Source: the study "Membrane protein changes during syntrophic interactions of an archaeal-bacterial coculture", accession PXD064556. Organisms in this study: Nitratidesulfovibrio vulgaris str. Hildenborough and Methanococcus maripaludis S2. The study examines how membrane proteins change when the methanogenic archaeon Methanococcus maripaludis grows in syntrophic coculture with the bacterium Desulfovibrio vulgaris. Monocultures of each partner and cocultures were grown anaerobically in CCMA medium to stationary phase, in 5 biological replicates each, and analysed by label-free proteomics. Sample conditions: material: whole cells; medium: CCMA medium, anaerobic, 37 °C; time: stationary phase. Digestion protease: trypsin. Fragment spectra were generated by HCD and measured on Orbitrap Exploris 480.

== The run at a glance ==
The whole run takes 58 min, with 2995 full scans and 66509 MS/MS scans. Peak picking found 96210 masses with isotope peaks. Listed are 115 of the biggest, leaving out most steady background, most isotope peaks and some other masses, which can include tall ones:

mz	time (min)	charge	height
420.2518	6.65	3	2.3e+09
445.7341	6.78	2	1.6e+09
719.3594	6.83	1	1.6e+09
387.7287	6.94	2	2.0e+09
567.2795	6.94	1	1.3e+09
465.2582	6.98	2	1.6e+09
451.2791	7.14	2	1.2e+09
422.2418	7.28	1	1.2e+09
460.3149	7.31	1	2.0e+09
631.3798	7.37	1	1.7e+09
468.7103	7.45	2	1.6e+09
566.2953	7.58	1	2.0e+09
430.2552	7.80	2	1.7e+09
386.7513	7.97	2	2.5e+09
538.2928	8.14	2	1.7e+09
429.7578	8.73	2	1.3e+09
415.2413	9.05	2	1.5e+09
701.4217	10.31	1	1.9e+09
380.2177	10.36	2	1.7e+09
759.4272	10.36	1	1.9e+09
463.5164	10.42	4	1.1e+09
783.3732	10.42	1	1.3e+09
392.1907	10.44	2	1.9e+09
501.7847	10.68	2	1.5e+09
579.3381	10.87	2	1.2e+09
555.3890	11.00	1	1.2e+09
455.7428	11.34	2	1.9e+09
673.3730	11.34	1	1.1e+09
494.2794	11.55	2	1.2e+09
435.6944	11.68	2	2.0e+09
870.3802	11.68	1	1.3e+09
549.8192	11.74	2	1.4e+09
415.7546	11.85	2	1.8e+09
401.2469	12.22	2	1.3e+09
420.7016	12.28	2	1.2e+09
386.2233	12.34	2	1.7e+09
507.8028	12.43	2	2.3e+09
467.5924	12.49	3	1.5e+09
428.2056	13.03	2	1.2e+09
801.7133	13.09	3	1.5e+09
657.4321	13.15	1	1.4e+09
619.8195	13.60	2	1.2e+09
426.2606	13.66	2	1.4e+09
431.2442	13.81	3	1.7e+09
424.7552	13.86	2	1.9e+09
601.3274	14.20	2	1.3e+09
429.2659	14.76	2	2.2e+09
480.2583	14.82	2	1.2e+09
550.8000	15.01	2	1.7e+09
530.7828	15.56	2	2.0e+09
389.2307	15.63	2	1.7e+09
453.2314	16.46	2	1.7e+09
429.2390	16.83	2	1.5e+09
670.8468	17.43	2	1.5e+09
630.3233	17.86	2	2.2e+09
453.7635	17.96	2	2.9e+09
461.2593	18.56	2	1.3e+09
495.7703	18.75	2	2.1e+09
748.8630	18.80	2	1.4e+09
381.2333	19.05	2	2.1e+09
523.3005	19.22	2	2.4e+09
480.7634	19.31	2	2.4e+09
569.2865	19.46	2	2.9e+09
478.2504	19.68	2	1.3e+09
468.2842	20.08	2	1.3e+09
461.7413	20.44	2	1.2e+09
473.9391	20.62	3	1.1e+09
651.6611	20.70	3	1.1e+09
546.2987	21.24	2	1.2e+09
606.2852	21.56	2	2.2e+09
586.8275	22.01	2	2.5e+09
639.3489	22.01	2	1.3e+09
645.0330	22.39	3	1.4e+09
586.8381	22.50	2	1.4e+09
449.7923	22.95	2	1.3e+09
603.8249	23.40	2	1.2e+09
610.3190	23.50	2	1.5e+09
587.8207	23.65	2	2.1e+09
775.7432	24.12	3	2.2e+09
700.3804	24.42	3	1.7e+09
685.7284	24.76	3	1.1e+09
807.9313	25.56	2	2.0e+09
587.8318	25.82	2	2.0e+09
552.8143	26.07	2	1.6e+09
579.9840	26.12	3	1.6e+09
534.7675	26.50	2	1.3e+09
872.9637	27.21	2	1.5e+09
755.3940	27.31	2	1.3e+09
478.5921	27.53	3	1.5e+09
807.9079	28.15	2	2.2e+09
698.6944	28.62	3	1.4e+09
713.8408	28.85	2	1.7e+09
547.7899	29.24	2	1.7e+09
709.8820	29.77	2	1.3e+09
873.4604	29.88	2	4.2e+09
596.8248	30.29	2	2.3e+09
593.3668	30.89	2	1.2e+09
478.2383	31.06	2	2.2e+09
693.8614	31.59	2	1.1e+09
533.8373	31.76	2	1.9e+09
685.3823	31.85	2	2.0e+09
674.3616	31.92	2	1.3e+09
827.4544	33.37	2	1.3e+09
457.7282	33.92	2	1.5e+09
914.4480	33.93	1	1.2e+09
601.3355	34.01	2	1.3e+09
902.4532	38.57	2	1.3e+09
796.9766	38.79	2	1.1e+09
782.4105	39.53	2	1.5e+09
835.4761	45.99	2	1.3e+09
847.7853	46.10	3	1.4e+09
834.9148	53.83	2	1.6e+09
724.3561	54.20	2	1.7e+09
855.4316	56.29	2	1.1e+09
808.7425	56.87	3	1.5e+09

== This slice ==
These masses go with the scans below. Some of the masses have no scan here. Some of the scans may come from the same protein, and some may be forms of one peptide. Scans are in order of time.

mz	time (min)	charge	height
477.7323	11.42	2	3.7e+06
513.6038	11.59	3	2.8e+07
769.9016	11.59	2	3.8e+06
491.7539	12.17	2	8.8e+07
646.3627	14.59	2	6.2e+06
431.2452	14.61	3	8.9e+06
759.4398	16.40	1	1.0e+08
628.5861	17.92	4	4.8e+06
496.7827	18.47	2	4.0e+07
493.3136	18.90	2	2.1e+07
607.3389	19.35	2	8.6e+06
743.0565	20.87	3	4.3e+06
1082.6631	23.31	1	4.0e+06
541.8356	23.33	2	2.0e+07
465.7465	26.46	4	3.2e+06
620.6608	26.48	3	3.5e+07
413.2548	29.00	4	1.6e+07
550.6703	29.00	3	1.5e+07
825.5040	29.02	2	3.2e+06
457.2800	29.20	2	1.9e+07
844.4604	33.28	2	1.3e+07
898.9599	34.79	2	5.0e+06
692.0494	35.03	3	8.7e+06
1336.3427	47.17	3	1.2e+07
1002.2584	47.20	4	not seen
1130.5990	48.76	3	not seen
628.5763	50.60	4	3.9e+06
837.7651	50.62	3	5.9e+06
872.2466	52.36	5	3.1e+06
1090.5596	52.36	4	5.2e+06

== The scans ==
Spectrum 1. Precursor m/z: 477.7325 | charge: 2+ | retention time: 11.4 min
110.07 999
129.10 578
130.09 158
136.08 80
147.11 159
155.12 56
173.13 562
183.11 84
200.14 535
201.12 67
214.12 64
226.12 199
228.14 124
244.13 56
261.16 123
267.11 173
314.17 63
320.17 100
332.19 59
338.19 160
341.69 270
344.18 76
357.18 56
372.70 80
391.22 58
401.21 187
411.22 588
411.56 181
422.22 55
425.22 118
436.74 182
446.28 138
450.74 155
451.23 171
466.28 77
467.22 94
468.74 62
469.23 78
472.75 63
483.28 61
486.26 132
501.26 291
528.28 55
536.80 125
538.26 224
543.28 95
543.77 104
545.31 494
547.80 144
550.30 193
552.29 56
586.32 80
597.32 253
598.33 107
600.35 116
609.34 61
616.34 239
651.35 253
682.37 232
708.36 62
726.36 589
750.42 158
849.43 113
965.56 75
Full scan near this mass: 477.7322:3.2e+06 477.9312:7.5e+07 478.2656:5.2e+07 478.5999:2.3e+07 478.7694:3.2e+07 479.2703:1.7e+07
Candidates: {"EDTYTVAR": "fairly high"}
From: DRTGG domain-containing protein (DVU_3031, Q726S5, Nitratidesulfovibrio vulgaris)
Assignments:
  446.28 y4
  609.34 y5
  136.08 imm Y
Looks chimeric with: SLHEALVHGGVANK (3+), giving y1 147.11, b2 201.12, y2 261.16, y3 332.19, b5 538.26, y6 545.31, b6 651.35, y7 682.37, b7 750.42

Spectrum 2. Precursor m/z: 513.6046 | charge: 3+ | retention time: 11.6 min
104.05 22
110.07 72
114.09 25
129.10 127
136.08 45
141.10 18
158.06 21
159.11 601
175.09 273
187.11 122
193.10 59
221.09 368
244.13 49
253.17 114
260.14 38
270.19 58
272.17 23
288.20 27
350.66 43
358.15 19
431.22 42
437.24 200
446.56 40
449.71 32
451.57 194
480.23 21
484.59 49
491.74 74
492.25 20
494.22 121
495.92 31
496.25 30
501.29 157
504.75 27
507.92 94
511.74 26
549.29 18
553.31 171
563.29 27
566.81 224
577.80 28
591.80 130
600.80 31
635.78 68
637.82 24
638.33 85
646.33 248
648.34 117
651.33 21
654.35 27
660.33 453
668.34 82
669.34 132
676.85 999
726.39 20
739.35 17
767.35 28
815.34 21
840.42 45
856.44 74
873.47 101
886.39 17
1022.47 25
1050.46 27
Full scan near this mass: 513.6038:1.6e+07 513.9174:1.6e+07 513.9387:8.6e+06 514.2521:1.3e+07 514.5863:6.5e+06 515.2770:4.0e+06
Candidates: {"SVGYMKPYGQRPR": "high"}
From: DRTGG domain-containing protein (DVU_3031, Q726S5, Nitratidesulfovibrio vulgaris)
Assignments:
  272.17 y2
  873.47 y7
  437.24 y7 2+
  501.29 y8 2+
  566.81 y9 2+
  648.34 y10 2+
  676.85 y11 2+
  451.57 y11 3+
  726.39 y12 2+
  484.59 y12 3+
  187.11 b2
  244.13 b3
  856.44 y7-NH3
  668.34 y11-NH3 2+
  159.11 a2
  193.10 int. GY-CO
  221.09 int. GY
  260.14 int. MK
  480.23 int. GYMK
  104.05 imm M
  136.08 imm Y

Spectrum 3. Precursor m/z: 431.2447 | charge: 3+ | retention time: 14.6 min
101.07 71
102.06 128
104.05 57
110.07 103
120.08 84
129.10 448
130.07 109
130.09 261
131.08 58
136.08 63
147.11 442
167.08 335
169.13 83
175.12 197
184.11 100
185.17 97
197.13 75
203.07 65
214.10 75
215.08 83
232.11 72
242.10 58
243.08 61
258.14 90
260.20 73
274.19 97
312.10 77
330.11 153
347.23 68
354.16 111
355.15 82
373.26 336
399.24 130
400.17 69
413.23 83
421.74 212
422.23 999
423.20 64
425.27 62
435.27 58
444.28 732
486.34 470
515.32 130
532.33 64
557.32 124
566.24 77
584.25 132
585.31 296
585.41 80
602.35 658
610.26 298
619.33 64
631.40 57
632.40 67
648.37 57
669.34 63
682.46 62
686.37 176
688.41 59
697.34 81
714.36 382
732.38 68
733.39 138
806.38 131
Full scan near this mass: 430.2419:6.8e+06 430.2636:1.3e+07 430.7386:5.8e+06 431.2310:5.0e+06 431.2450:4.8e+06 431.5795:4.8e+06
Candidates: {"SEQHGAPVIVVR": "high"}
From: DRTGG domain-containing protein (DVU_3031, Q726S5, Nitratidesulfovibrio vulgaris)
Assignments:
  175.12 y1
  274.19 y2
  373.26 y3
  486.34 y4
  585.41 y5
  682.46 y6
  610.26 b6
  354.16 b7 2+
  806.38 b8
  101.07 imm Q
  102.06 imm E
  110.07 imm H

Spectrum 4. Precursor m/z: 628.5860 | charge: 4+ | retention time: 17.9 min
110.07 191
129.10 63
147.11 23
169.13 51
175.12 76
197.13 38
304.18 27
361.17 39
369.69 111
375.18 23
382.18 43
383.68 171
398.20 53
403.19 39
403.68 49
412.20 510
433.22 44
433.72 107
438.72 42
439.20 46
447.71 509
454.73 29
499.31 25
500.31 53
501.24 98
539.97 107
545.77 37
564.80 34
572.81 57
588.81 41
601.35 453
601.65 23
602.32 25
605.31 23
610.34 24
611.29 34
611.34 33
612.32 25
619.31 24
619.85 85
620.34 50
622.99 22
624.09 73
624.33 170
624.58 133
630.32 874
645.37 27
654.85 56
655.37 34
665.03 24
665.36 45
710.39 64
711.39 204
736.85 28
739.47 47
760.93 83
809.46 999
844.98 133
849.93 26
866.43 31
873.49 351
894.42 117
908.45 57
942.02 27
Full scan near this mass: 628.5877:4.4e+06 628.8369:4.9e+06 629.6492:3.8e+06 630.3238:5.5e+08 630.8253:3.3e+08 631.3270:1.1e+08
Candidates: {"QRSEQHGAPVIVVREDTYTVAR": "high"}
From: DRTGG domain-containing protein (DVU_3031, Q726S5, Nitratidesulfovibrio vulgaris)
Assignments:
  175.12 y1
  710.39 y6
  605.31 y10 2+
  654.85 y11 2+
  711.39 y12 2+
  760.93 y13 2+
  809.46 y14 2+
  539.97 y14 3+
  844.98 y15 2+
  873.49 y16 2+
  942.02 y17 2+
  501.24 b4
  383.68 b6 2+
  412.20 b7 2+
  894.42 b8
  447.71 b8 2+
  545.77 b10 2+
  602.32 b11 2+
  611.29 b5-H2O
  375.18 b6-NH3 2+
  403.19 b7-H2O 2+
  403.68 b7-NH3 2+
  439.20 b8-NH3 2+
  866.43 a8
  624.09 prec-H2O 4+
  624.33 prec-NH3 4+
  169.13 int. PV-CO
  197.13 int. PV
  110.07 imm H
  624.58 prec-NH3 4+ isotope

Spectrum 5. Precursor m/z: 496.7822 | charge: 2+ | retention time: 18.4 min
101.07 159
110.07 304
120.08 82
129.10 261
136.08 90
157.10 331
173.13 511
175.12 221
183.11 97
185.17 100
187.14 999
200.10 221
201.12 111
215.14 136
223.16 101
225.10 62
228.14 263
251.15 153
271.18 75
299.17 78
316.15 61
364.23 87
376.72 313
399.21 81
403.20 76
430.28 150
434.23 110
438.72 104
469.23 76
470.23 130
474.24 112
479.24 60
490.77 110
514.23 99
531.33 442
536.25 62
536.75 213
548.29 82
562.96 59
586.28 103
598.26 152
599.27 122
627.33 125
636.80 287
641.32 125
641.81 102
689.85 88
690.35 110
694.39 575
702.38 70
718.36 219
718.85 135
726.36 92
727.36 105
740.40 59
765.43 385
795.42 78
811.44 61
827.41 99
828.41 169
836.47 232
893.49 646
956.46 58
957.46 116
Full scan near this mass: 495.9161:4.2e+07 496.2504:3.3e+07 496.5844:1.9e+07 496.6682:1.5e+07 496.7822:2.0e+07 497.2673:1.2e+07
Candidates: {"VGAAYTALAR": "high"}
From: DRTGG domain-containing protein (DVU_3031, Q726S5, Nitratidesulfovibrio vulgaris)
Assignments:
  175.12 y1
  430.28 y4
  531.33 y5
  694.39 y6
  765.43 y7
  836.47 y8
  893.49 y9
  157.10 b2
  228.14 b3
  299.17 b4
  129.10 a2
  271.18 a4
  200.10 int. GAA
  136.08 imm Y
Looks chimeric with: TLTVDETKEMYR (3+), giving b2 215.14, y3 469.23, y5 726.36, y6 827.41, y7 956.46

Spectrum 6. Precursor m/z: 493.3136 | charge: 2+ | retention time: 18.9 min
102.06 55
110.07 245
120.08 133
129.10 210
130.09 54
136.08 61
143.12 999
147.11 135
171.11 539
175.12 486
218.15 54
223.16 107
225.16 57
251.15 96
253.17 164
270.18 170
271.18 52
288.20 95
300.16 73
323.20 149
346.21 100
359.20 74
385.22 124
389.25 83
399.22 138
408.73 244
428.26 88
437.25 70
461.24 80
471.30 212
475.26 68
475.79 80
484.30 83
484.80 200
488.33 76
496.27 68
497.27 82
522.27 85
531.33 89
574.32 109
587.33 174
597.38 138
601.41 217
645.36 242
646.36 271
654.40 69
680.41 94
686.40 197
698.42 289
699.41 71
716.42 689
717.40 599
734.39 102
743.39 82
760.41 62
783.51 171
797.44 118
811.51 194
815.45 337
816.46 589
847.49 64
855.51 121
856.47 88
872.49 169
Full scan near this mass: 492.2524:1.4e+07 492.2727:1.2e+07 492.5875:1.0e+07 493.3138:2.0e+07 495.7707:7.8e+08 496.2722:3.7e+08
Candidates: {"LRDLVTIR": "high"}
From: DRTGG domain-containing protein (DVU_3031, Q726S5, Nitratidesulfovibrio vulgaris)
Assignments:
  175.12 y1
  288.20 y2
  389.25 y3
  488.33 y4
  601.41 y5
  385.22 b3
  597.38 b5
  698.42 b6
  811.51 b7
  271.18 y2-NH3
  699.41 y6-NH3
  855.51 y7-NH3
  428.26 y7-NH3 2+
  253.17 b2-NH3
  680.41 b6-H2O
  783.51 a7
  484.80 prec-NH3 2+

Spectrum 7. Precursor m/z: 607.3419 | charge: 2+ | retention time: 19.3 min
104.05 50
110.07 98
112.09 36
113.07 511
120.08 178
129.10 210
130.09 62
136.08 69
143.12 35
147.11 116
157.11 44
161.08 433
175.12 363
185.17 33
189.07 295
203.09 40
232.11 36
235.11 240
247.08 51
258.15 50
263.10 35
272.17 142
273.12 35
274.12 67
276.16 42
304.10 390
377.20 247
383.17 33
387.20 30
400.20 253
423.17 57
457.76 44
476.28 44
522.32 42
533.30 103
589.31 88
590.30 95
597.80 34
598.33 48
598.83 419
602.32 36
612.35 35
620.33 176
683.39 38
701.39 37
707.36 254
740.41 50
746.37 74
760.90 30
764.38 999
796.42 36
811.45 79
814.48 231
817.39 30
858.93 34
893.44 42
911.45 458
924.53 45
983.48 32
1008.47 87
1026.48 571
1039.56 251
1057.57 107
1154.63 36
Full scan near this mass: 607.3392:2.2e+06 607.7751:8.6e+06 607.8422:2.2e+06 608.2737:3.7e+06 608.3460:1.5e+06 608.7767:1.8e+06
Candidates: {"RGADIVAGALDR": "high"}
From: DRTGG domain-containing protein (DVU_3031, Q726S5, Nitratidesulfovibrio vulgaris)
Assignments:
  175.12 y1
  602.32 y6
  701.39 y7
  814.48 y8
  1057.57 y11
  400.20 b4
  612.35 b6
  683.39 b7
  740.41 b8
  811.45 b9
  924.53 b10
  1039.56 b11
  157.11 y1-H2O
  273.12 y2-NH3
  383.17 b4-NH3
  598.33 prec-H2O 2+
  598.83 prec-NH3 2+
  112.09 imm R-NH3
Looks chimeric with: GMDFGSSGVTEK (2+), giving y1 147.11, b2 189.07, b3 304.10, y3 377.20, y5 533.30, y6 620.33, y7 707.36, y8 764.38, y9 911.45, y10 1026.48

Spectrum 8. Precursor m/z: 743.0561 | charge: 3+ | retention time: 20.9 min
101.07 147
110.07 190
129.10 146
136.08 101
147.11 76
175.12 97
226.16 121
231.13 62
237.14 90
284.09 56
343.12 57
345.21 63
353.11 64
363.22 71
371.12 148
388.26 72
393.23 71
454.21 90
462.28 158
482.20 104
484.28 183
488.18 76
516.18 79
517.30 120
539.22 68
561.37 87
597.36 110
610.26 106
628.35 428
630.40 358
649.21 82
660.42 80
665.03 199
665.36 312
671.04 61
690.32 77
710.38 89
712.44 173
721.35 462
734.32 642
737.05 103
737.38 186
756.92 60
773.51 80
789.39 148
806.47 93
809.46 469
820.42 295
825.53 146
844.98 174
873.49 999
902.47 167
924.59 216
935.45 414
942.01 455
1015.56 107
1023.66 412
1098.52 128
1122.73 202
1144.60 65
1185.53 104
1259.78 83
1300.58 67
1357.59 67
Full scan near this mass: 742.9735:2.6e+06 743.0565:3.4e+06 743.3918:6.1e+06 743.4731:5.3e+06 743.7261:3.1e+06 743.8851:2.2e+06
Against scan 4, the neutral mass is about 284.17 Da lighter. Shared peaks include that scan's y1, y6, y14 2+, y15 2+, y16 2+ and y17 2+. Shifted by that mass: scan 4's b8 to 610.26 (b6 here).
Candidates: {"SEQHGAPVIVVREDTYTVAR": "fairly high"}
From: DRTGG domain-containing protein (DVU_3031, Q726S5, Nitratidesulfovibrio vulgaris)
Assignments:
  175.12 y1
  710.38 y6
  809.46 y14 2+
  844.98 y15 2+
  873.49 y16 2+
  942.01 y17 2+
  671.04 y18 3+
  482.20 b4
  539.22 b5
  610.26 b6
  628.35 b12-H2O 2+
  454.21 a4
  737.05 prec-H2O 3+
  737.38 prec-NH3 3+
  101.07 imm Q
  110.07 imm H
  136.08 imm Y

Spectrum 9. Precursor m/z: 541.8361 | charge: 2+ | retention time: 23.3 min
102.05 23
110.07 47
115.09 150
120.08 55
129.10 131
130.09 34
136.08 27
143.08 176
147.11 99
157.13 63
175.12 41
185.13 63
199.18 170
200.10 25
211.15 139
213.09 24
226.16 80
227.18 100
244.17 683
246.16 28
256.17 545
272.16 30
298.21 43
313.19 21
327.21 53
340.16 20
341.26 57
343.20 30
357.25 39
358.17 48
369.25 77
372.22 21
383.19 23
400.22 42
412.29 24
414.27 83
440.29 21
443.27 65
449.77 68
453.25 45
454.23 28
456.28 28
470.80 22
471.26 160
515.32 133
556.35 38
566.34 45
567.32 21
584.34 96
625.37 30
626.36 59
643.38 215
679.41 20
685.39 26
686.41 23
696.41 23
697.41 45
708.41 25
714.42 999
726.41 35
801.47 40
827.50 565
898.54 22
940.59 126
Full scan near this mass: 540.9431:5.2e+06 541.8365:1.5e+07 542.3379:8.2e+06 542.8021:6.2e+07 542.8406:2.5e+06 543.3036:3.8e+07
Candidates: {"AALLAQTGIPK": "high"}
From: DRTGG domain-containing protein (DVU_3031, Q726S5, Nitratidesulfovibrio vulgaris)
Assignments:
  147.11 y1
  244.17 y2
  357.25 y3
  414.27 y4
  515.32 y5
  643.38 y6
  714.42 y7
  827.50 y8
  940.59 y9
  470.80 y9 2+
  143.08 b2
  256.17 b3
  369.25 b4
  440.29 b5
  726.41 b8
  129.10 y1-H2O
  130.09 y1-NH3
  226.16 y2-H2O
  625.37 y6-H2O
  626.36 y6-NH3
  313.19 y6-H2O 2+
  696.41 y7-H2O
  708.41 b8-H2O
  115.09 a2
  341.26 a4
  412.29 a5
  157.13 int. AL-CO
  185.13 int. AL
  199.18 int. LL-CO
  200.10 int. AQ
  211.15 int. IP
  227.18 int. LL
  272.16 int. TGI
  298.21 int. ALL
  358.17 int. AQTG
  400.22 int. QTGI

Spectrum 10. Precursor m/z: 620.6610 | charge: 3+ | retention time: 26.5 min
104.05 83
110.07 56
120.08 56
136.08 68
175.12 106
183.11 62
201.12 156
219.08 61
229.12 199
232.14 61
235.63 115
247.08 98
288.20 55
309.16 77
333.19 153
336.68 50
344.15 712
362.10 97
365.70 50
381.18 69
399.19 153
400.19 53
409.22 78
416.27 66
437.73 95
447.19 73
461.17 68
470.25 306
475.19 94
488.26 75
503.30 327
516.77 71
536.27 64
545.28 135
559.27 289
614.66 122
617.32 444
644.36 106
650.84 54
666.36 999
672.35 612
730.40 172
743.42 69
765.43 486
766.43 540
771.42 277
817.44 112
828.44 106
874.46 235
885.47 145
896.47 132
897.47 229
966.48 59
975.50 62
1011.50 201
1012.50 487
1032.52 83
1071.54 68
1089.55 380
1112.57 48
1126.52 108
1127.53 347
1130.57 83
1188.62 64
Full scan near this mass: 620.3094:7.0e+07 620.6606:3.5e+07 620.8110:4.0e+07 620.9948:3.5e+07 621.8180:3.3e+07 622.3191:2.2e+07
Candidates: {"GRDVMLVGGTGSLFHTGR": "high"}
From: DRTGG domain-containing protein (DVU_3031, Q726S5, Nitratidesulfovibrio vulgaris)
Assignments:
  175.12 y1
  232.14 y2
  333.19 y3
  470.25 y4
  235.63 y4 2+
  617.32 y5
  309.16 y5 2+
  730.40 y6
  365.70 y6 2+
  817.44 y7
  409.22 y7 2+
  874.46 y8
  437.73 y8 2+
  975.50 y9
  488.26 y9 2+
  1032.52 y10
  516.77 y10 2+
  1089.55 y11
  545.28 y11 2+
  1188.62 y12
  559.27 b5
  672.35 b6
  336.68 b6 2+
  771.42 b7
  828.44 b8
  885.47 b9
  1130.57 b12
  1071.54 y11-H2O
  536.27 y11-H2O 2+
  644.36 a6
  743.42 a7
  614.66 prec-H2O 3+
  183.11 int. SL-H2O
  201.12 int. SL
  104.05 imm M
  110.07 imm H
  120.08 imm F
Looks chimeric with: LDDMVYSQLR (2+), giving b2 229.12, y2 288.20, b3 344.15, y3 416.27, b4 475.19, y4 503.30, y5 666.36, y6 765.43, y7 896.47, y8 1011.50, y9 1126.52

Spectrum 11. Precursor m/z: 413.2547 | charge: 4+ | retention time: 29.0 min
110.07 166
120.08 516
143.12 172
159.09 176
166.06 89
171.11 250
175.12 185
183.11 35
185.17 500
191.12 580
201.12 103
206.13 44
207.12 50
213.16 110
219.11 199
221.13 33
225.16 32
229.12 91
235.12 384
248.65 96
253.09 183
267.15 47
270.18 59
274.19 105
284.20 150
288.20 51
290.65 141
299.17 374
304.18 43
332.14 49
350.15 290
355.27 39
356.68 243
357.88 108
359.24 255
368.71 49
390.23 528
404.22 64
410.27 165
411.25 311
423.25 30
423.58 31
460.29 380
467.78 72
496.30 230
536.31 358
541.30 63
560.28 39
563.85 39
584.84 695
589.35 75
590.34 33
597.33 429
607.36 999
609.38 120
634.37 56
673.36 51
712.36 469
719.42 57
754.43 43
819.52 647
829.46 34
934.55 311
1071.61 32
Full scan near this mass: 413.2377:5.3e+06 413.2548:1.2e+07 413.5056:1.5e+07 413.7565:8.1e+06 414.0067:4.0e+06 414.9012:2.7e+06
Candidates: {"VLGLVPHDPLLHAIR": "high"}
From: DRTGG domain-containing protein (DVU_3031, Q726S5, Nitratidesulfovibrio vulgaris)
Assignments:
  175.12 y1
  288.20 y2
  359.24 y3
  496.30 y4
  248.65 y4 2+
  609.38 y5
  819.52 y7
  410.27 y7 2+
  934.55 y8
  467.78 y8 2+
  1071.61 y9
  536.31 y9 2+
  357.88 y9 3+
  584.84 y10 2+
  390.23 y10 3+
  634.37 y11 2+
  423.25 y11 3+
  719.42 y13 2+
  213.16 b2
  270.18 b3
  185.17 a2
  284.20 int. LGL
  350.15 int. PHD
  560.28 int. PHDPL
  110.07 imm H
  423.58 y11 3+ isotope

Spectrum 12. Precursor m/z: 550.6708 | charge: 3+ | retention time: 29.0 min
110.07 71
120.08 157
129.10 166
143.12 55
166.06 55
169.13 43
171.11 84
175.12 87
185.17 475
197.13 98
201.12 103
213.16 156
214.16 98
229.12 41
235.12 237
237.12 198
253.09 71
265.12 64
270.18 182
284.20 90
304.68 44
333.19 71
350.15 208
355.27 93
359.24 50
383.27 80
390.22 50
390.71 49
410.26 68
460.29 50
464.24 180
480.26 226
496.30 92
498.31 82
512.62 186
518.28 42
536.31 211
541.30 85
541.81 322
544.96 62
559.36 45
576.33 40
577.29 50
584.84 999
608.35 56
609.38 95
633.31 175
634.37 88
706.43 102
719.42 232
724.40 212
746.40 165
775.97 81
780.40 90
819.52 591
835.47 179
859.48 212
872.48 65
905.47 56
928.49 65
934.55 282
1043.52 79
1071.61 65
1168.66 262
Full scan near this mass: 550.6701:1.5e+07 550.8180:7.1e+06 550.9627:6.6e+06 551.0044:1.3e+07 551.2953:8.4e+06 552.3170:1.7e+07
Same neutral mass as scan 11, at another charge and at about the same time. Recurring here: that scan's y7, y7 2+, y8, y9, y9 2+, y10 2+, y11 2+ and y13 2+.
Candidates: {"VLGLVPHDPLLHAIR": "high"}
From: DRTGG domain-containing protein (DVU_3031, Q726S5, Nitratidesulfovibrio vulgaris)
Assignments:
  175.12 y1
  359.24 y3
  496.30 y4
  609.38 y5
  819.52 y7
  410.26 y7 2+
  934.55 y8
  1071.61 y9
  536.31 y9 2+
  1168.66 y10
  584.84 y10 2+
  634.37 y11 2+
  719.42 y13 2+
  775.97 y14 2+
  213.16 b2
  270.18 b3
  383.27 b4
  576.33 y10-NH3 2+
  185.17 a2
  355.27 a4
  143.12 int. LG-CO
  169.13 int. VP-CO
  171.11 int. LG
  197.13 int. VP
  235.12 int. PH
  253.09 int. HD
  284.20 int. LGL
  350.15 int. PHD
  110.07 imm H
Looks chimeric with: DLRIPEFGDKFASR (3+), giving b2 229.12, y3 333.19, y4 480.26, b4 498.31, y5 608.35, b6 724.40, y7 780.40, b9 1043.52

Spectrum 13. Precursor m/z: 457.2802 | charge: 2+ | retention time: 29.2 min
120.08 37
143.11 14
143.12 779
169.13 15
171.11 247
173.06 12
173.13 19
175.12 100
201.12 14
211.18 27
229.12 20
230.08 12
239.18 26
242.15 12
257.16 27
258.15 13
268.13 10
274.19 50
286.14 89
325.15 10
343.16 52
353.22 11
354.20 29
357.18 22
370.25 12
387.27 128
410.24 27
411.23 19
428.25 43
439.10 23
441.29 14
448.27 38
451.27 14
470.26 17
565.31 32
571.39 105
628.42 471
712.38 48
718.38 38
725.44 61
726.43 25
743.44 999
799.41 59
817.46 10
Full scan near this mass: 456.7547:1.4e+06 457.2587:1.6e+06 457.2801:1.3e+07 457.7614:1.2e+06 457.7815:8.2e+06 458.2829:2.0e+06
Candidates: {"GLDGLALVR": "high"}
From: DRTGG domain-containing protein (DVU_3031, Q726S5, Nitratidesulfovibrio vulgaris)
Assignments:
  175.12 y1
  274.19 y2
  387.27 y3
  571.39 y5
  628.42 y6
  743.44 y7
  171.11 b2
  286.14 b3
  343.16 b4
  257.16 y2-NH3
  370.25 y3-NH3
  441.29 y4-NH3
  725.44 y7-H2O
  268.13 b3-H2O
  325.15 b4-H2O
  143.12 a2
  258.15 a3
  448.27 prec-H2O 2+
  173.06 int. DG
  201.12 int. LD-CO
  229.12 int. LD
  242.15 int. GLA
  357.18 int. DGLA

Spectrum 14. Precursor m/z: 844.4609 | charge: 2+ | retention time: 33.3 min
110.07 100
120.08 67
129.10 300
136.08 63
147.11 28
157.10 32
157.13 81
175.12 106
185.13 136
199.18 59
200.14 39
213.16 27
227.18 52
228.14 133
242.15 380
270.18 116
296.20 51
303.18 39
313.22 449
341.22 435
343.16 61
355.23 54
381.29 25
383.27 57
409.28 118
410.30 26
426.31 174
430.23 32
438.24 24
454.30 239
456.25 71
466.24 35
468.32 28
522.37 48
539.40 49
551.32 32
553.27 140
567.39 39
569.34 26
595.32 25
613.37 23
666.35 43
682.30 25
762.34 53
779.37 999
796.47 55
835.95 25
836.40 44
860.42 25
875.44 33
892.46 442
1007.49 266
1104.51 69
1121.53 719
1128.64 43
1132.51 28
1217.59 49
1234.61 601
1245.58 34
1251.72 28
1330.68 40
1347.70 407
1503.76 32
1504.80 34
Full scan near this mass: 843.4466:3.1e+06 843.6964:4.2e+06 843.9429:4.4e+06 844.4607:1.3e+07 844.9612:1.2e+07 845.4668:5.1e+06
Candidates: {"LAGVLLNDLPESYQR": "high"}
From: DRTGG domain-containing protein (DVU_3031, Q726S5, Nitratidesulfovibrio vulgaris)
Assignments:
  175.12 y1
  303.18 y2
  466.24 y3
  553.27 y4
  779.37 y6
  892.46 y7
  1007.49 y8
  1121.53 y9
  1234.61 y10
  1347.70 y11
  185.13 b2
  242.15 b3
  341.22 b4
  454.30 b5
  567.39 b6
  762.34 y6-NH3
  1104.51 y9-NH3
  1217.59 y10-NH3
  1330.68 y11-NH3
  157.13 a2
  313.22 a4
  426.31 a5
  539.40 a6
  835.95 prec-NH3 2+
  129.10 int. GV-CO
  157.10 int. GV
  199.18 int. LL-CO
  200.14 int. LN-CO
  213.16 int. VL
  227.18 int. LL
  228.14 int. LN
  270.18 int. GVL
  343.16 int. LND
  383.27 int. GVLL
  456.25 int. LLND
  136.08 imm Y

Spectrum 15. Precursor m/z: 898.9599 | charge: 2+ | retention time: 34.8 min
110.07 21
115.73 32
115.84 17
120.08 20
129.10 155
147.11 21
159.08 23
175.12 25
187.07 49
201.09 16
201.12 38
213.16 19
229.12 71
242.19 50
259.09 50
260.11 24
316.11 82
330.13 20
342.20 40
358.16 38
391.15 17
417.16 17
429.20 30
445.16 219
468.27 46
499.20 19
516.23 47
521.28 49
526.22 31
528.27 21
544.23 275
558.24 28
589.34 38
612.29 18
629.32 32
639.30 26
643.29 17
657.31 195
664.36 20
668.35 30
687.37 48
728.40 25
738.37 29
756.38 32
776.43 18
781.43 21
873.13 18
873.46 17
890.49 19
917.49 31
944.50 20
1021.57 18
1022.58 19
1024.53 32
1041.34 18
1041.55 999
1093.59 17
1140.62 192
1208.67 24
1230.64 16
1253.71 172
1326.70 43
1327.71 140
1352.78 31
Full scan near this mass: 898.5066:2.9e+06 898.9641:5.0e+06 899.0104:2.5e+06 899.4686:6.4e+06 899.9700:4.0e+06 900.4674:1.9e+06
Candidates: {"DAEEVLVPYLAEHGVR": "fairly high"}
From: DRTGG domain-containing protein (DVU_3031, Q726S5, Nitratidesulfovibrio vulgaris)
Assignments:
  175.12 y1
  468.27 y4
  668.35 y6
  781.43 y7
  944.50 y8
  1041.55 y9
  521.28 y9 2+
  1140.62 y10
  1253.71 y11
  1352.78 y12
  187.07 b2
  316.11 b3
  445.16 b4
  544.23 b5
  657.31 b6
  756.38 b7
  1024.53 y9-NH3
  526.22 b5-H2O
  639.30 b6-H2O
  738.37 b7-H2O
  159.08 a2
  417.16 a4
  516.23 a5
  629.32 a6
  201.09 int. AE
  201.12 int. EV-CO
  213.16 int. VL
  229.12 int. EV
  259.09 int. EE
  330.13 int. AEE
  342.20 int. EVL
  358.16 int. EEV
  429.20 int. AEEV
  110.07 imm H

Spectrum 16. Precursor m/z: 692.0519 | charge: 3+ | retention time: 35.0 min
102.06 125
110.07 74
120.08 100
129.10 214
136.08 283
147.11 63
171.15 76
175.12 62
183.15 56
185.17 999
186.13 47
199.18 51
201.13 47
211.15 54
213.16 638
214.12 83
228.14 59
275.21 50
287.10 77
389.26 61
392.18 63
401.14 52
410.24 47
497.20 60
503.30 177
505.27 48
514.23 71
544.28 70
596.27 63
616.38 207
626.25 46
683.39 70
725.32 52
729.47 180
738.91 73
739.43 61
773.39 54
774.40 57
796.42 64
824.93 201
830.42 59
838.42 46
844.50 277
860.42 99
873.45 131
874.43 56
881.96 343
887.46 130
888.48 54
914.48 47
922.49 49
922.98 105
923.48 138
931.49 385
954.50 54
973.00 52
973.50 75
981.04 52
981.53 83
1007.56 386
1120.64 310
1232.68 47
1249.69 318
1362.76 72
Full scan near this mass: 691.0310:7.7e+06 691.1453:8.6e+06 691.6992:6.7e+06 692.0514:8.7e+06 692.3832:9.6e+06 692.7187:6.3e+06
Candidates: {"IVVNGDNLELYDILNNKK": "high"}
From: RNA-binding protein (MMP0978, Q6LYL3, Methanococcus maripaludis)
Assignments:
  147.11 y1
  275.21 y2
  389.26 y3
  503.30 y4
  616.38 y5
  729.47 y6
  844.50 y7
  1007.56 y8
  1120.64 y9
  1249.69 y10
  1362.76 y11
  738.91 y12 2+
  796.42 y13 2+
  824.93 y14 2+
  881.96 y15 2+
  931.49 y16 2+
  981.04 y17 2+
  213.16 b2
  954.50 b9
  129.10 y1-H2O
  1232.68 y10-NH3
  873.45 y15-NH3 2+
  922.49 y16-H2O 2+
  922.98 y16-NH3 2+
  185.17 a2
  186.13 int. VN-CO
  214.12 int. VN
  228.14 int. NL
  287.10 int. NGD
  392.18 int. LYD
  401.14 int. NGDN
  102.06 imm E
  136.08 imm Y
  923.48 y16-NH3 2+ isotope

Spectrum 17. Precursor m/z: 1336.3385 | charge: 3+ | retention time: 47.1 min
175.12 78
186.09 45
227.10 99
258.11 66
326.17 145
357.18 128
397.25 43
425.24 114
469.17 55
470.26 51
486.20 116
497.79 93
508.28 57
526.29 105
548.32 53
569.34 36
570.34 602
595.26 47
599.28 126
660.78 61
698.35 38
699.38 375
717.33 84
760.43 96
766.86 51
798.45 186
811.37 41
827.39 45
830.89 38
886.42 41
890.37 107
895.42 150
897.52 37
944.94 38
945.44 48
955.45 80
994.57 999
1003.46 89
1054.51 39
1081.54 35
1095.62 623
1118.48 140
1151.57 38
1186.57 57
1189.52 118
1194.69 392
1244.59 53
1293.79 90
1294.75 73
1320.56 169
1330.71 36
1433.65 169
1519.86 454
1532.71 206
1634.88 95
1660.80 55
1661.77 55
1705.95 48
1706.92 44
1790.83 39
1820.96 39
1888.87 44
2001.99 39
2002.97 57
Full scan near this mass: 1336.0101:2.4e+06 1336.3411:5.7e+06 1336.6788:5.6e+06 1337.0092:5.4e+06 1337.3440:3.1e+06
Candidates: {"MVDDRTGDIDAMLVQEVLGQN(deam)ADPEVVTPVVEPANIR": "low", "MVDDRTGDIDAMLVQEVLGQNADPEVVTPVVEPANIR via the M+1 peak": "very low"}
From: DRTGG domain-containing protein (DVU_3031, Q726S5, Nitratidesulfovibrio vulgaris)
Assignments, taking the likeliest candidate:
  175.12 y1
  570.34 y5
  699.38 y6
  798.45 y7
  897.52 y8
  994.57 y9
  497.79 y9 2+
  1095.62 y10
  548.32 y10 2+
  1194.69 y11
  1519.86 y14
  760.43 y14 2+
  1634.88 y15
  1820.96 y17
  890.37 b8
  1003.46 b9
  1118.48 b10
  1189.52 b11
  595.26 b11 2+
  1320.56 b12
  660.78 b12 2+
  1433.65 b13
  717.33 b13 2+
  1532.71 b14
  766.86 b14 2+
  830.89 b15 2+
  895.42 b16 2+
  944.94 b17 2+
  186.09 int. GQ
  227.10 int. PE
  258.11 int. QE
  326.17 int. PEV
  357.18 int. VQE
  397.25 int. VVTP
  425.24 int. PEVV
  470.26 int. LVQE
  526.29 int. PEVVT
  945.44 b17 2+ isotope

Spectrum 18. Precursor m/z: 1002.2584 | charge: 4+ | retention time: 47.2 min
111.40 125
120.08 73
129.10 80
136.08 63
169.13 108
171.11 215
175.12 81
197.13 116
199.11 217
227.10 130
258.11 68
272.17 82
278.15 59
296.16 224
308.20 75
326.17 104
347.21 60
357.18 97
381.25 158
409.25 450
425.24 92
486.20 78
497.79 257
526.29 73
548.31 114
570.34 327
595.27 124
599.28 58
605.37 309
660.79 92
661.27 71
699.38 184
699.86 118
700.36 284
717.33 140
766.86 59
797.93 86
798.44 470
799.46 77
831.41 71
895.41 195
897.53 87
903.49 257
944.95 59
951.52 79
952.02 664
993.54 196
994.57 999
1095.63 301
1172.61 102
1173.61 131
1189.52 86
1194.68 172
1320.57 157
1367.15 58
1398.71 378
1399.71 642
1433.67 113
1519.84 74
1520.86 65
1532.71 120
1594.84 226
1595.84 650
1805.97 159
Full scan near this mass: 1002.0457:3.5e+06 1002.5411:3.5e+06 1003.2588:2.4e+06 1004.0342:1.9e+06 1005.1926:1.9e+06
Candidates: {"MVDDRTGDIDAMLVQEVLGQNADPEVVTPVVEPANIR": "fairly high"}
From: DRTGG domain-containing protein (DVU_3031, Q726S5, Nitratidesulfovibrio vulgaris)
Assignments:
  175.12 y1
  570.34 y5
  699.38 y6
  897.53 y8
  994.57 y9
  497.79 y9 2+
  1095.63 y10
  548.31 y10 2+
  1194.68 y11
  1519.84 y14
  1173.61 y22 2+
  1189.52 b11
  595.27 b11 2+
  1320.57 b12
  660.79 b12 2+
  1433.67 b13
  717.33 b13 2+
  1532.71 b14
  766.86 b14 2+
  895.41 b16 2+
  944.95 b17 2+
  326.17 int. PEV
  357.18 int. VQE
  425.24 int. PEVV
  526.29 int. PEVVT
Looks chimeric with: TPPLPVPEPVLQAMADATR (2+), giving b2 199.11, b3 296.16, y3 347.21, b4 409.25, b6 605.37, y13 1398.71, y15 1594.84

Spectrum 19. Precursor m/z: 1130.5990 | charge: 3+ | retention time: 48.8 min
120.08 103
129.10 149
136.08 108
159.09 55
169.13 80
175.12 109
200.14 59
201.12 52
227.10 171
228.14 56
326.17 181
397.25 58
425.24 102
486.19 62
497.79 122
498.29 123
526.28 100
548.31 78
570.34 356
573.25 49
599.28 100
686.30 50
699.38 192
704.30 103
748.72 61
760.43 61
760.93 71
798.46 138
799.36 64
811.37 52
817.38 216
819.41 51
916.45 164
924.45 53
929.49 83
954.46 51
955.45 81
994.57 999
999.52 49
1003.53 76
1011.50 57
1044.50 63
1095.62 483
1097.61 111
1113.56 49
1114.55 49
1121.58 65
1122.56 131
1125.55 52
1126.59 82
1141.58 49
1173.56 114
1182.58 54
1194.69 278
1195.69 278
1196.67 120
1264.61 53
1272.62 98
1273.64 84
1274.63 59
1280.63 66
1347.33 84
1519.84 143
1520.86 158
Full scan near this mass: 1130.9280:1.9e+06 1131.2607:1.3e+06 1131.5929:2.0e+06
Compared with scan 18, this peptide measures about 616.23 Da lighter. Recurring here: that scan's y5, y6, y9, y9 2+, y10, y10 2+, y11 and y14.
Candidates: {"TGDIDAMLVQEVLGQNADPEVVTPVVEPANIR": "fairly high"}
From: DRTGG domain-containing protein (DVU_3031, Q726S5, Nitratidesulfovibrio vulgaris)
Assignments:
  175.12 y1
  570.34 y5
  699.38 y6
  798.46 y7
  994.57 y9
  497.79 y9 2+
  1095.62 y10
  548.31 y10 2+
  1194.69 y11
  1519.84 y14
  760.43 y14 2+
  573.25 b6
  704.30 b7
  817.38 b8
  916.45 b9
  1044.50 b10
  1173.56 b11
  1272.62 b12
  686.30 b7-H2O
  799.36 b8-H2O
  200.14 int. VQ-CO
  201.12 int. VT
  227.10 int. PE
  228.14 int. VQ
  326.17 int. PEV
  397.25 int. VVTP
  498.29 y9 2+ isotope
  760.93 y14 2+ isotope
  1195.69 y11 isotope

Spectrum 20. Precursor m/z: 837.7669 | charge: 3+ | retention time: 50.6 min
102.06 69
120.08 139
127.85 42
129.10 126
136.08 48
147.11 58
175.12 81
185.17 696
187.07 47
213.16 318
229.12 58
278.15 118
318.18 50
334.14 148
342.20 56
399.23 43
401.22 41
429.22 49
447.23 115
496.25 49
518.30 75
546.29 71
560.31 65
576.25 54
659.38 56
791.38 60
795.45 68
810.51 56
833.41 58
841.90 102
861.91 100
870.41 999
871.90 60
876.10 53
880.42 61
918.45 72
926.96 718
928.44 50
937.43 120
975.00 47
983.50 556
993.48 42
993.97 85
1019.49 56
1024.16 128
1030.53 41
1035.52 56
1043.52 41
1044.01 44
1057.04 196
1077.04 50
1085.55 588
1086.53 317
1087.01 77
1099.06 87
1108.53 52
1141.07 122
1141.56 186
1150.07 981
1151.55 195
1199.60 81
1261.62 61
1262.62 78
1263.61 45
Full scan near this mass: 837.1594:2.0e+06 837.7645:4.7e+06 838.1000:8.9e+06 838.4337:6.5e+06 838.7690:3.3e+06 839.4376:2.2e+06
Candidates: {"LVEGFLIGTMQVENFMSHFRR": "high"}
From: DRTGG domain-containing protein (DVU_3031, Q726S5, Nitratidesulfovibrio vulgaris)
Assignments:
  175.12 y1
  791.38 y12 2+
  841.90 y13 2+
  870.41 y14 2+
  926.96 y15 2+
  983.50 y16 2+
  1057.04 y17 2+
  1085.55 y18 2+
  1150.07 y19 2+
  1199.60 y20 2+
  213.16 b2
  342.20 b3
  399.23 b4
  546.29 b5
  659.38 b6
  861.91 y14-NH3 2+
  918.45 y15-NH3 2+
  975.00 y16-NH3 2+
  1077.04 y18-NH3 2+
  1141.07 y19-H2O 2+
  1141.56 y19-NH3 2+
  185.17 a2
  518.30 a5
  187.07 int. EG
  229.12 int. VE
  318.18 int. GFL
  334.14 int. EGF
  447.23 int. EGFL
  102.06 imm E
  120.08 imm F

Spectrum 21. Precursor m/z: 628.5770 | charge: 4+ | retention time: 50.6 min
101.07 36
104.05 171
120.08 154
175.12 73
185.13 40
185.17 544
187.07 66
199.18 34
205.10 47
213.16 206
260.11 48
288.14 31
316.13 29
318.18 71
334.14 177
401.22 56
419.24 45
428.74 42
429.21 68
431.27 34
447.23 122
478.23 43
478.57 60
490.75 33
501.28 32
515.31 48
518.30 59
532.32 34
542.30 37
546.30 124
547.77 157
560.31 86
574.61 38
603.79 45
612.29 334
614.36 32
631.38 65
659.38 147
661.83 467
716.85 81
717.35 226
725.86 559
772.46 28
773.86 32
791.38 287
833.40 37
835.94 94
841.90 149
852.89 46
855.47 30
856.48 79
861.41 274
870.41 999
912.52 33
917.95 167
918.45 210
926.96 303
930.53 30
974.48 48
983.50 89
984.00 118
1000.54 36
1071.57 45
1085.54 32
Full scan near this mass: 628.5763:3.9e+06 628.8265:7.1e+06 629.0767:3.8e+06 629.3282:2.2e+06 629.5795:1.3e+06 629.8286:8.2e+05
Same neutral mass as scan 20, in a different charge state and at about the same time. Recurring here: that scan's b6, y1, y12 2+, y13 2+, y14 2+, y15 2+, y16 2+ and y18 2+.
Candidates: {"LVEGFLIGTMQVENFMSHFRR": "high"}
From: DRTGG domain-containing protein (DVU_3031, Q726S5, Nitratidesulfovibrio vulgaris)
Assignments:
  175.12 y1
  490.75 y7 2+
  547.77 y8 2+
  612.29 y9 2+
  661.83 y10 2+
  725.86 y11 2+
  791.38 y12 2+
  841.90 y13 2+
  870.41 y14 2+
  926.96 y15 2+
  983.50 y16 2+
  1085.54 y18 2+
  213.16 b2
  546.30 b5
  659.38 b6
  772.46 b7
  930.53 b9
  603.79 y9-NH3 2+
  716.85 y11-H2O 2+
  717.35 y11-NH3 2+
  861.41 y14-H2O 2+
  917.95 y15-H2O 2+
  918.45 y15-NH3 2+
  912.52 b9-H2O
  185.17 a2
  518.30 a5
  631.38 a6
  187.07 int. EG
  205.10 int. GF
  260.11 int. MQ
  316.13 int. EGF-H2O
  318.18 int. GFL
  334.14 int. EGF
  431.27 int. GFLI
  447.23 int. EGFL
  101.07 imm Q
  104.05 imm M
  120.08 imm F
  984.00 y16 2+ isotope

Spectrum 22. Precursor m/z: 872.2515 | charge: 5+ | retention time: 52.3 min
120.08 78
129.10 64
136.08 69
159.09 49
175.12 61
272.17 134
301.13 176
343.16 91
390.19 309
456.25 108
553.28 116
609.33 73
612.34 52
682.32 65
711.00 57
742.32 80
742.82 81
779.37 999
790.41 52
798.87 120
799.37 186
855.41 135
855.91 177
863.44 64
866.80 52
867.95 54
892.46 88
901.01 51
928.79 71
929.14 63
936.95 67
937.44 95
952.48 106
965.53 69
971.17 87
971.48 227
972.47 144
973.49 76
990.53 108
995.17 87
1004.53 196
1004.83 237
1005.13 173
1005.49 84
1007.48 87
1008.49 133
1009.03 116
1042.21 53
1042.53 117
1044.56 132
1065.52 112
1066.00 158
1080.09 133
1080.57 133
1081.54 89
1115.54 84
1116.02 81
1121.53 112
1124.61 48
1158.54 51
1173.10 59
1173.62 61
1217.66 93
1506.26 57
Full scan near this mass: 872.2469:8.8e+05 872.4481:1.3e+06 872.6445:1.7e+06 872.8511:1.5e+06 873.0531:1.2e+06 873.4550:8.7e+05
Against scan 14, the neutral mass is about 2669.31 Da heavier. Recurring here: that scan's y1, y4, y6, y7, y8 and y9.
Candidates: {"YHPHPEGGGIDHDAILYAADVLGDRLAGVLLNDLPESYQR": "fairly high"}
From: DRTGG domain-containing protein (DVU_3031, Q726S5, Nitratidesulfovibrio vulgaris)
Assignments:
  175.12 y1
  553.28 y4
  682.32 y5
  779.37 y6
  390.19 y6 2+
  892.46 y7
  1007.48 y8
  1121.53 y9
  301.13 b2
  742.32 b14 2+
  798.87 b15 2+
  855.41 b16 2+
  936.95 b17 2+
  972.47 b18 2+
  343.16 int. LND
  456.25 int. LLND
  136.08 imm Y
  742.82 b14 2+ isotope
  799.37 b15 2+ isotope
  855.91 b16 2+ isotope
  937.44 b17 2+ isotope

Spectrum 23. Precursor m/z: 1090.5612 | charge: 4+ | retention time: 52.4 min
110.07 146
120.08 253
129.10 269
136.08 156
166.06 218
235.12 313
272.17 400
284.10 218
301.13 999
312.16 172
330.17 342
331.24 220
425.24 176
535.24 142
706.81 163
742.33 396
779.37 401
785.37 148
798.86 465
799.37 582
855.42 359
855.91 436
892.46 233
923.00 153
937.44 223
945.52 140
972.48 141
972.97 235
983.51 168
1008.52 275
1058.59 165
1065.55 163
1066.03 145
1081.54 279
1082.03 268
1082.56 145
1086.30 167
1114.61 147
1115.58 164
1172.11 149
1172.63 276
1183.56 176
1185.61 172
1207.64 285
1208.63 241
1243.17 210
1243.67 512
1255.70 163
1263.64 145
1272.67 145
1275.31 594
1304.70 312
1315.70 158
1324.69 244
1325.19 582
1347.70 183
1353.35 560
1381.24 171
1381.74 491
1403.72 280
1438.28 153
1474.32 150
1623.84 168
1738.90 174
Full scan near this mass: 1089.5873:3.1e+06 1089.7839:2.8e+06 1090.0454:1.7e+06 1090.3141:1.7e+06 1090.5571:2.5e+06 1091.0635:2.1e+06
Candidates: {"YHPHPEGGGIDHDAILYAADVLGDRLAGVLLNDLPESYQR via the M+2 peak": "fairly high"}
From: DRTGG domain-containing protein (DVU_3031, Q726S5, Nitratidesulfovibrio vulgaris)
Assignments:
  779.37 y6
  892.46 y7
  1347.70 y11
  1008.52 y18 2+
  1114.61 y20 2+
  1172.11 y21 2+
  1207.64 y22 2+
  1243.17 y23 2+
  1324.69 y24 2+
  1381.24 y25 2+
  301.13 b2
  535.24 b4
  706.81 b13 2+
  742.33 b14 2+
  798.86 b15 2+
  855.42 b16 2+
  1315.70 y24-H2O 2+
  110.07 imm H
  136.08 imm Y
  799.37 b15 2+ isotope
  855.91 b16 2+ isotope
  1243.67 y23 2+ isotope
  1325.19 y24 2+ isotope
  1381.74 y25 2+ isotope

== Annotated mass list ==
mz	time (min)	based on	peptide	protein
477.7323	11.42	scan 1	EDTYTVAR	DRTGG domain-containing protein (Q726S5)
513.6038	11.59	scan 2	SVGYMKPYGQRPR	DRTGG domain-containing protein (Q726S5)
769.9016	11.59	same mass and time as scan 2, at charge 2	SVGYMKPYGQRPR	DRTGG domain-containing protein (Q726S5)
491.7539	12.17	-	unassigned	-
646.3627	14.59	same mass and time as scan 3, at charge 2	SEQHGAPVIVVR	DRTGG domain-containing protein (Q726S5)
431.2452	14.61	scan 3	SEQHGAPVIVVR	DRTGG domain-containing protein (Q726S5)
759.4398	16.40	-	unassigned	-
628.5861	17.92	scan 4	QRSEQHGAPVIVVREDTYTVAR	DRTGG domain-containing protein (Q726S5)
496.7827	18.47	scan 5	VGAAYTALAR	DRTGG domain-containing protein (Q726S5)
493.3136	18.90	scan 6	LRDLVTIR	DRTGG domain-containing protein (Q726S5)
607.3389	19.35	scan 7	RGADIVAGALDR	DRTGG domain-containing protein (Q726S5)
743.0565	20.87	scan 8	SEQHGAPVIVVREDTYTVAR	DRTGG domain-containing protein (Q726S5)
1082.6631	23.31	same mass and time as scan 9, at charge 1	AALLAQTGIPK	DRTGG domain-containing protein (Q726S5)
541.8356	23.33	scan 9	AALLAQTGIPK	DRTGG domain-containing protein (Q726S5)
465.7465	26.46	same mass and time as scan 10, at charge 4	GRDVMLVGGTGSLFHTGR	DRTGG domain-containing protein (Q726S5)
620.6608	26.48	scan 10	GRDVMLVGGTGSLFHTGR	DRTGG domain-containing protein (Q726S5)
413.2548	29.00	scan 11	VLGLVPHDPLLHAIR	DRTGG domain-containing protein (Q726S5)
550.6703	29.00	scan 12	VLGLVPHDPLLHAIR	DRTGG domain-containing protein (Q726S5)
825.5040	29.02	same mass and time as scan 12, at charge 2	VLGLVPHDPLLHAIR	DRTGG domain-containing protein (Q726S5)
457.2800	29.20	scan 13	GLDGLALVR	DRTGG domain-containing protein (Q726S5)
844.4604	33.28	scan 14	LAGVLLNDLPESYQR	DRTGG domain-containing protein (Q726S5)
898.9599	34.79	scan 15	DAEEVLVPYLAEHGVR	DRTGG domain-containing protein (Q726S5)
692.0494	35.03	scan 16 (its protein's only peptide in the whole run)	IVVNGDNLELYDILNNKK	RNA-binding protein (Q6LYL3) (rests on one peptide)
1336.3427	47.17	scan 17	MVDDRTGDIDAMLVQEVLGQN(deam)ADPEVVTPVVEPANIR (uncertain)	DRTGG domain-containing protein (Q726S5)
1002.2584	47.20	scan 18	MVDDRTGDIDAMLVQEVLGQNADPEVVTPVVEPANIR	DRTGG domain-containing protein (Q726S5)
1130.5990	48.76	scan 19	TGDIDAMLVQEVLGQNADPEVVTPVVEPANIR	DRTGG domain-containing protein (Q726S5)
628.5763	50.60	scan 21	LVEGFLIGTMQVENFMSHFRR	DRTGG domain-containing protein (Q726S5)
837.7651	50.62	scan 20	LVEGFLIGTMQVENFMSHFRR	DRTGG domain-containing protein (Q726S5)
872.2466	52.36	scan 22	YHPHPEGGGIDHDAILYAADVLGDRLAGVLLNDLPESYQR	DRTGG domain-containing protein (Q726S5)
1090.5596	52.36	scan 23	YHPHPEGGGIDHDAILYAADVLGDRLAGVLLNDLPESYQR via the M+2 peak	DRTGG domain-containing protein (Q726S5)

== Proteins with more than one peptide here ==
- Scans 1, 2, 3, 4, 5, 6, 7, 8, 9, 10, 11, 12, 13, 14, 15, 17, 18, 19, 20, 21, 22 and 23: 18 peptides of DRTGG domain-containing protein (DVU_3031, Q726S5, Nitratidesulfovibrio vulgaris). These scans cover residues 32-81, 94-121, 124-132, 144-214, 236-256, 297-318 and 329-359 of its 363 residues.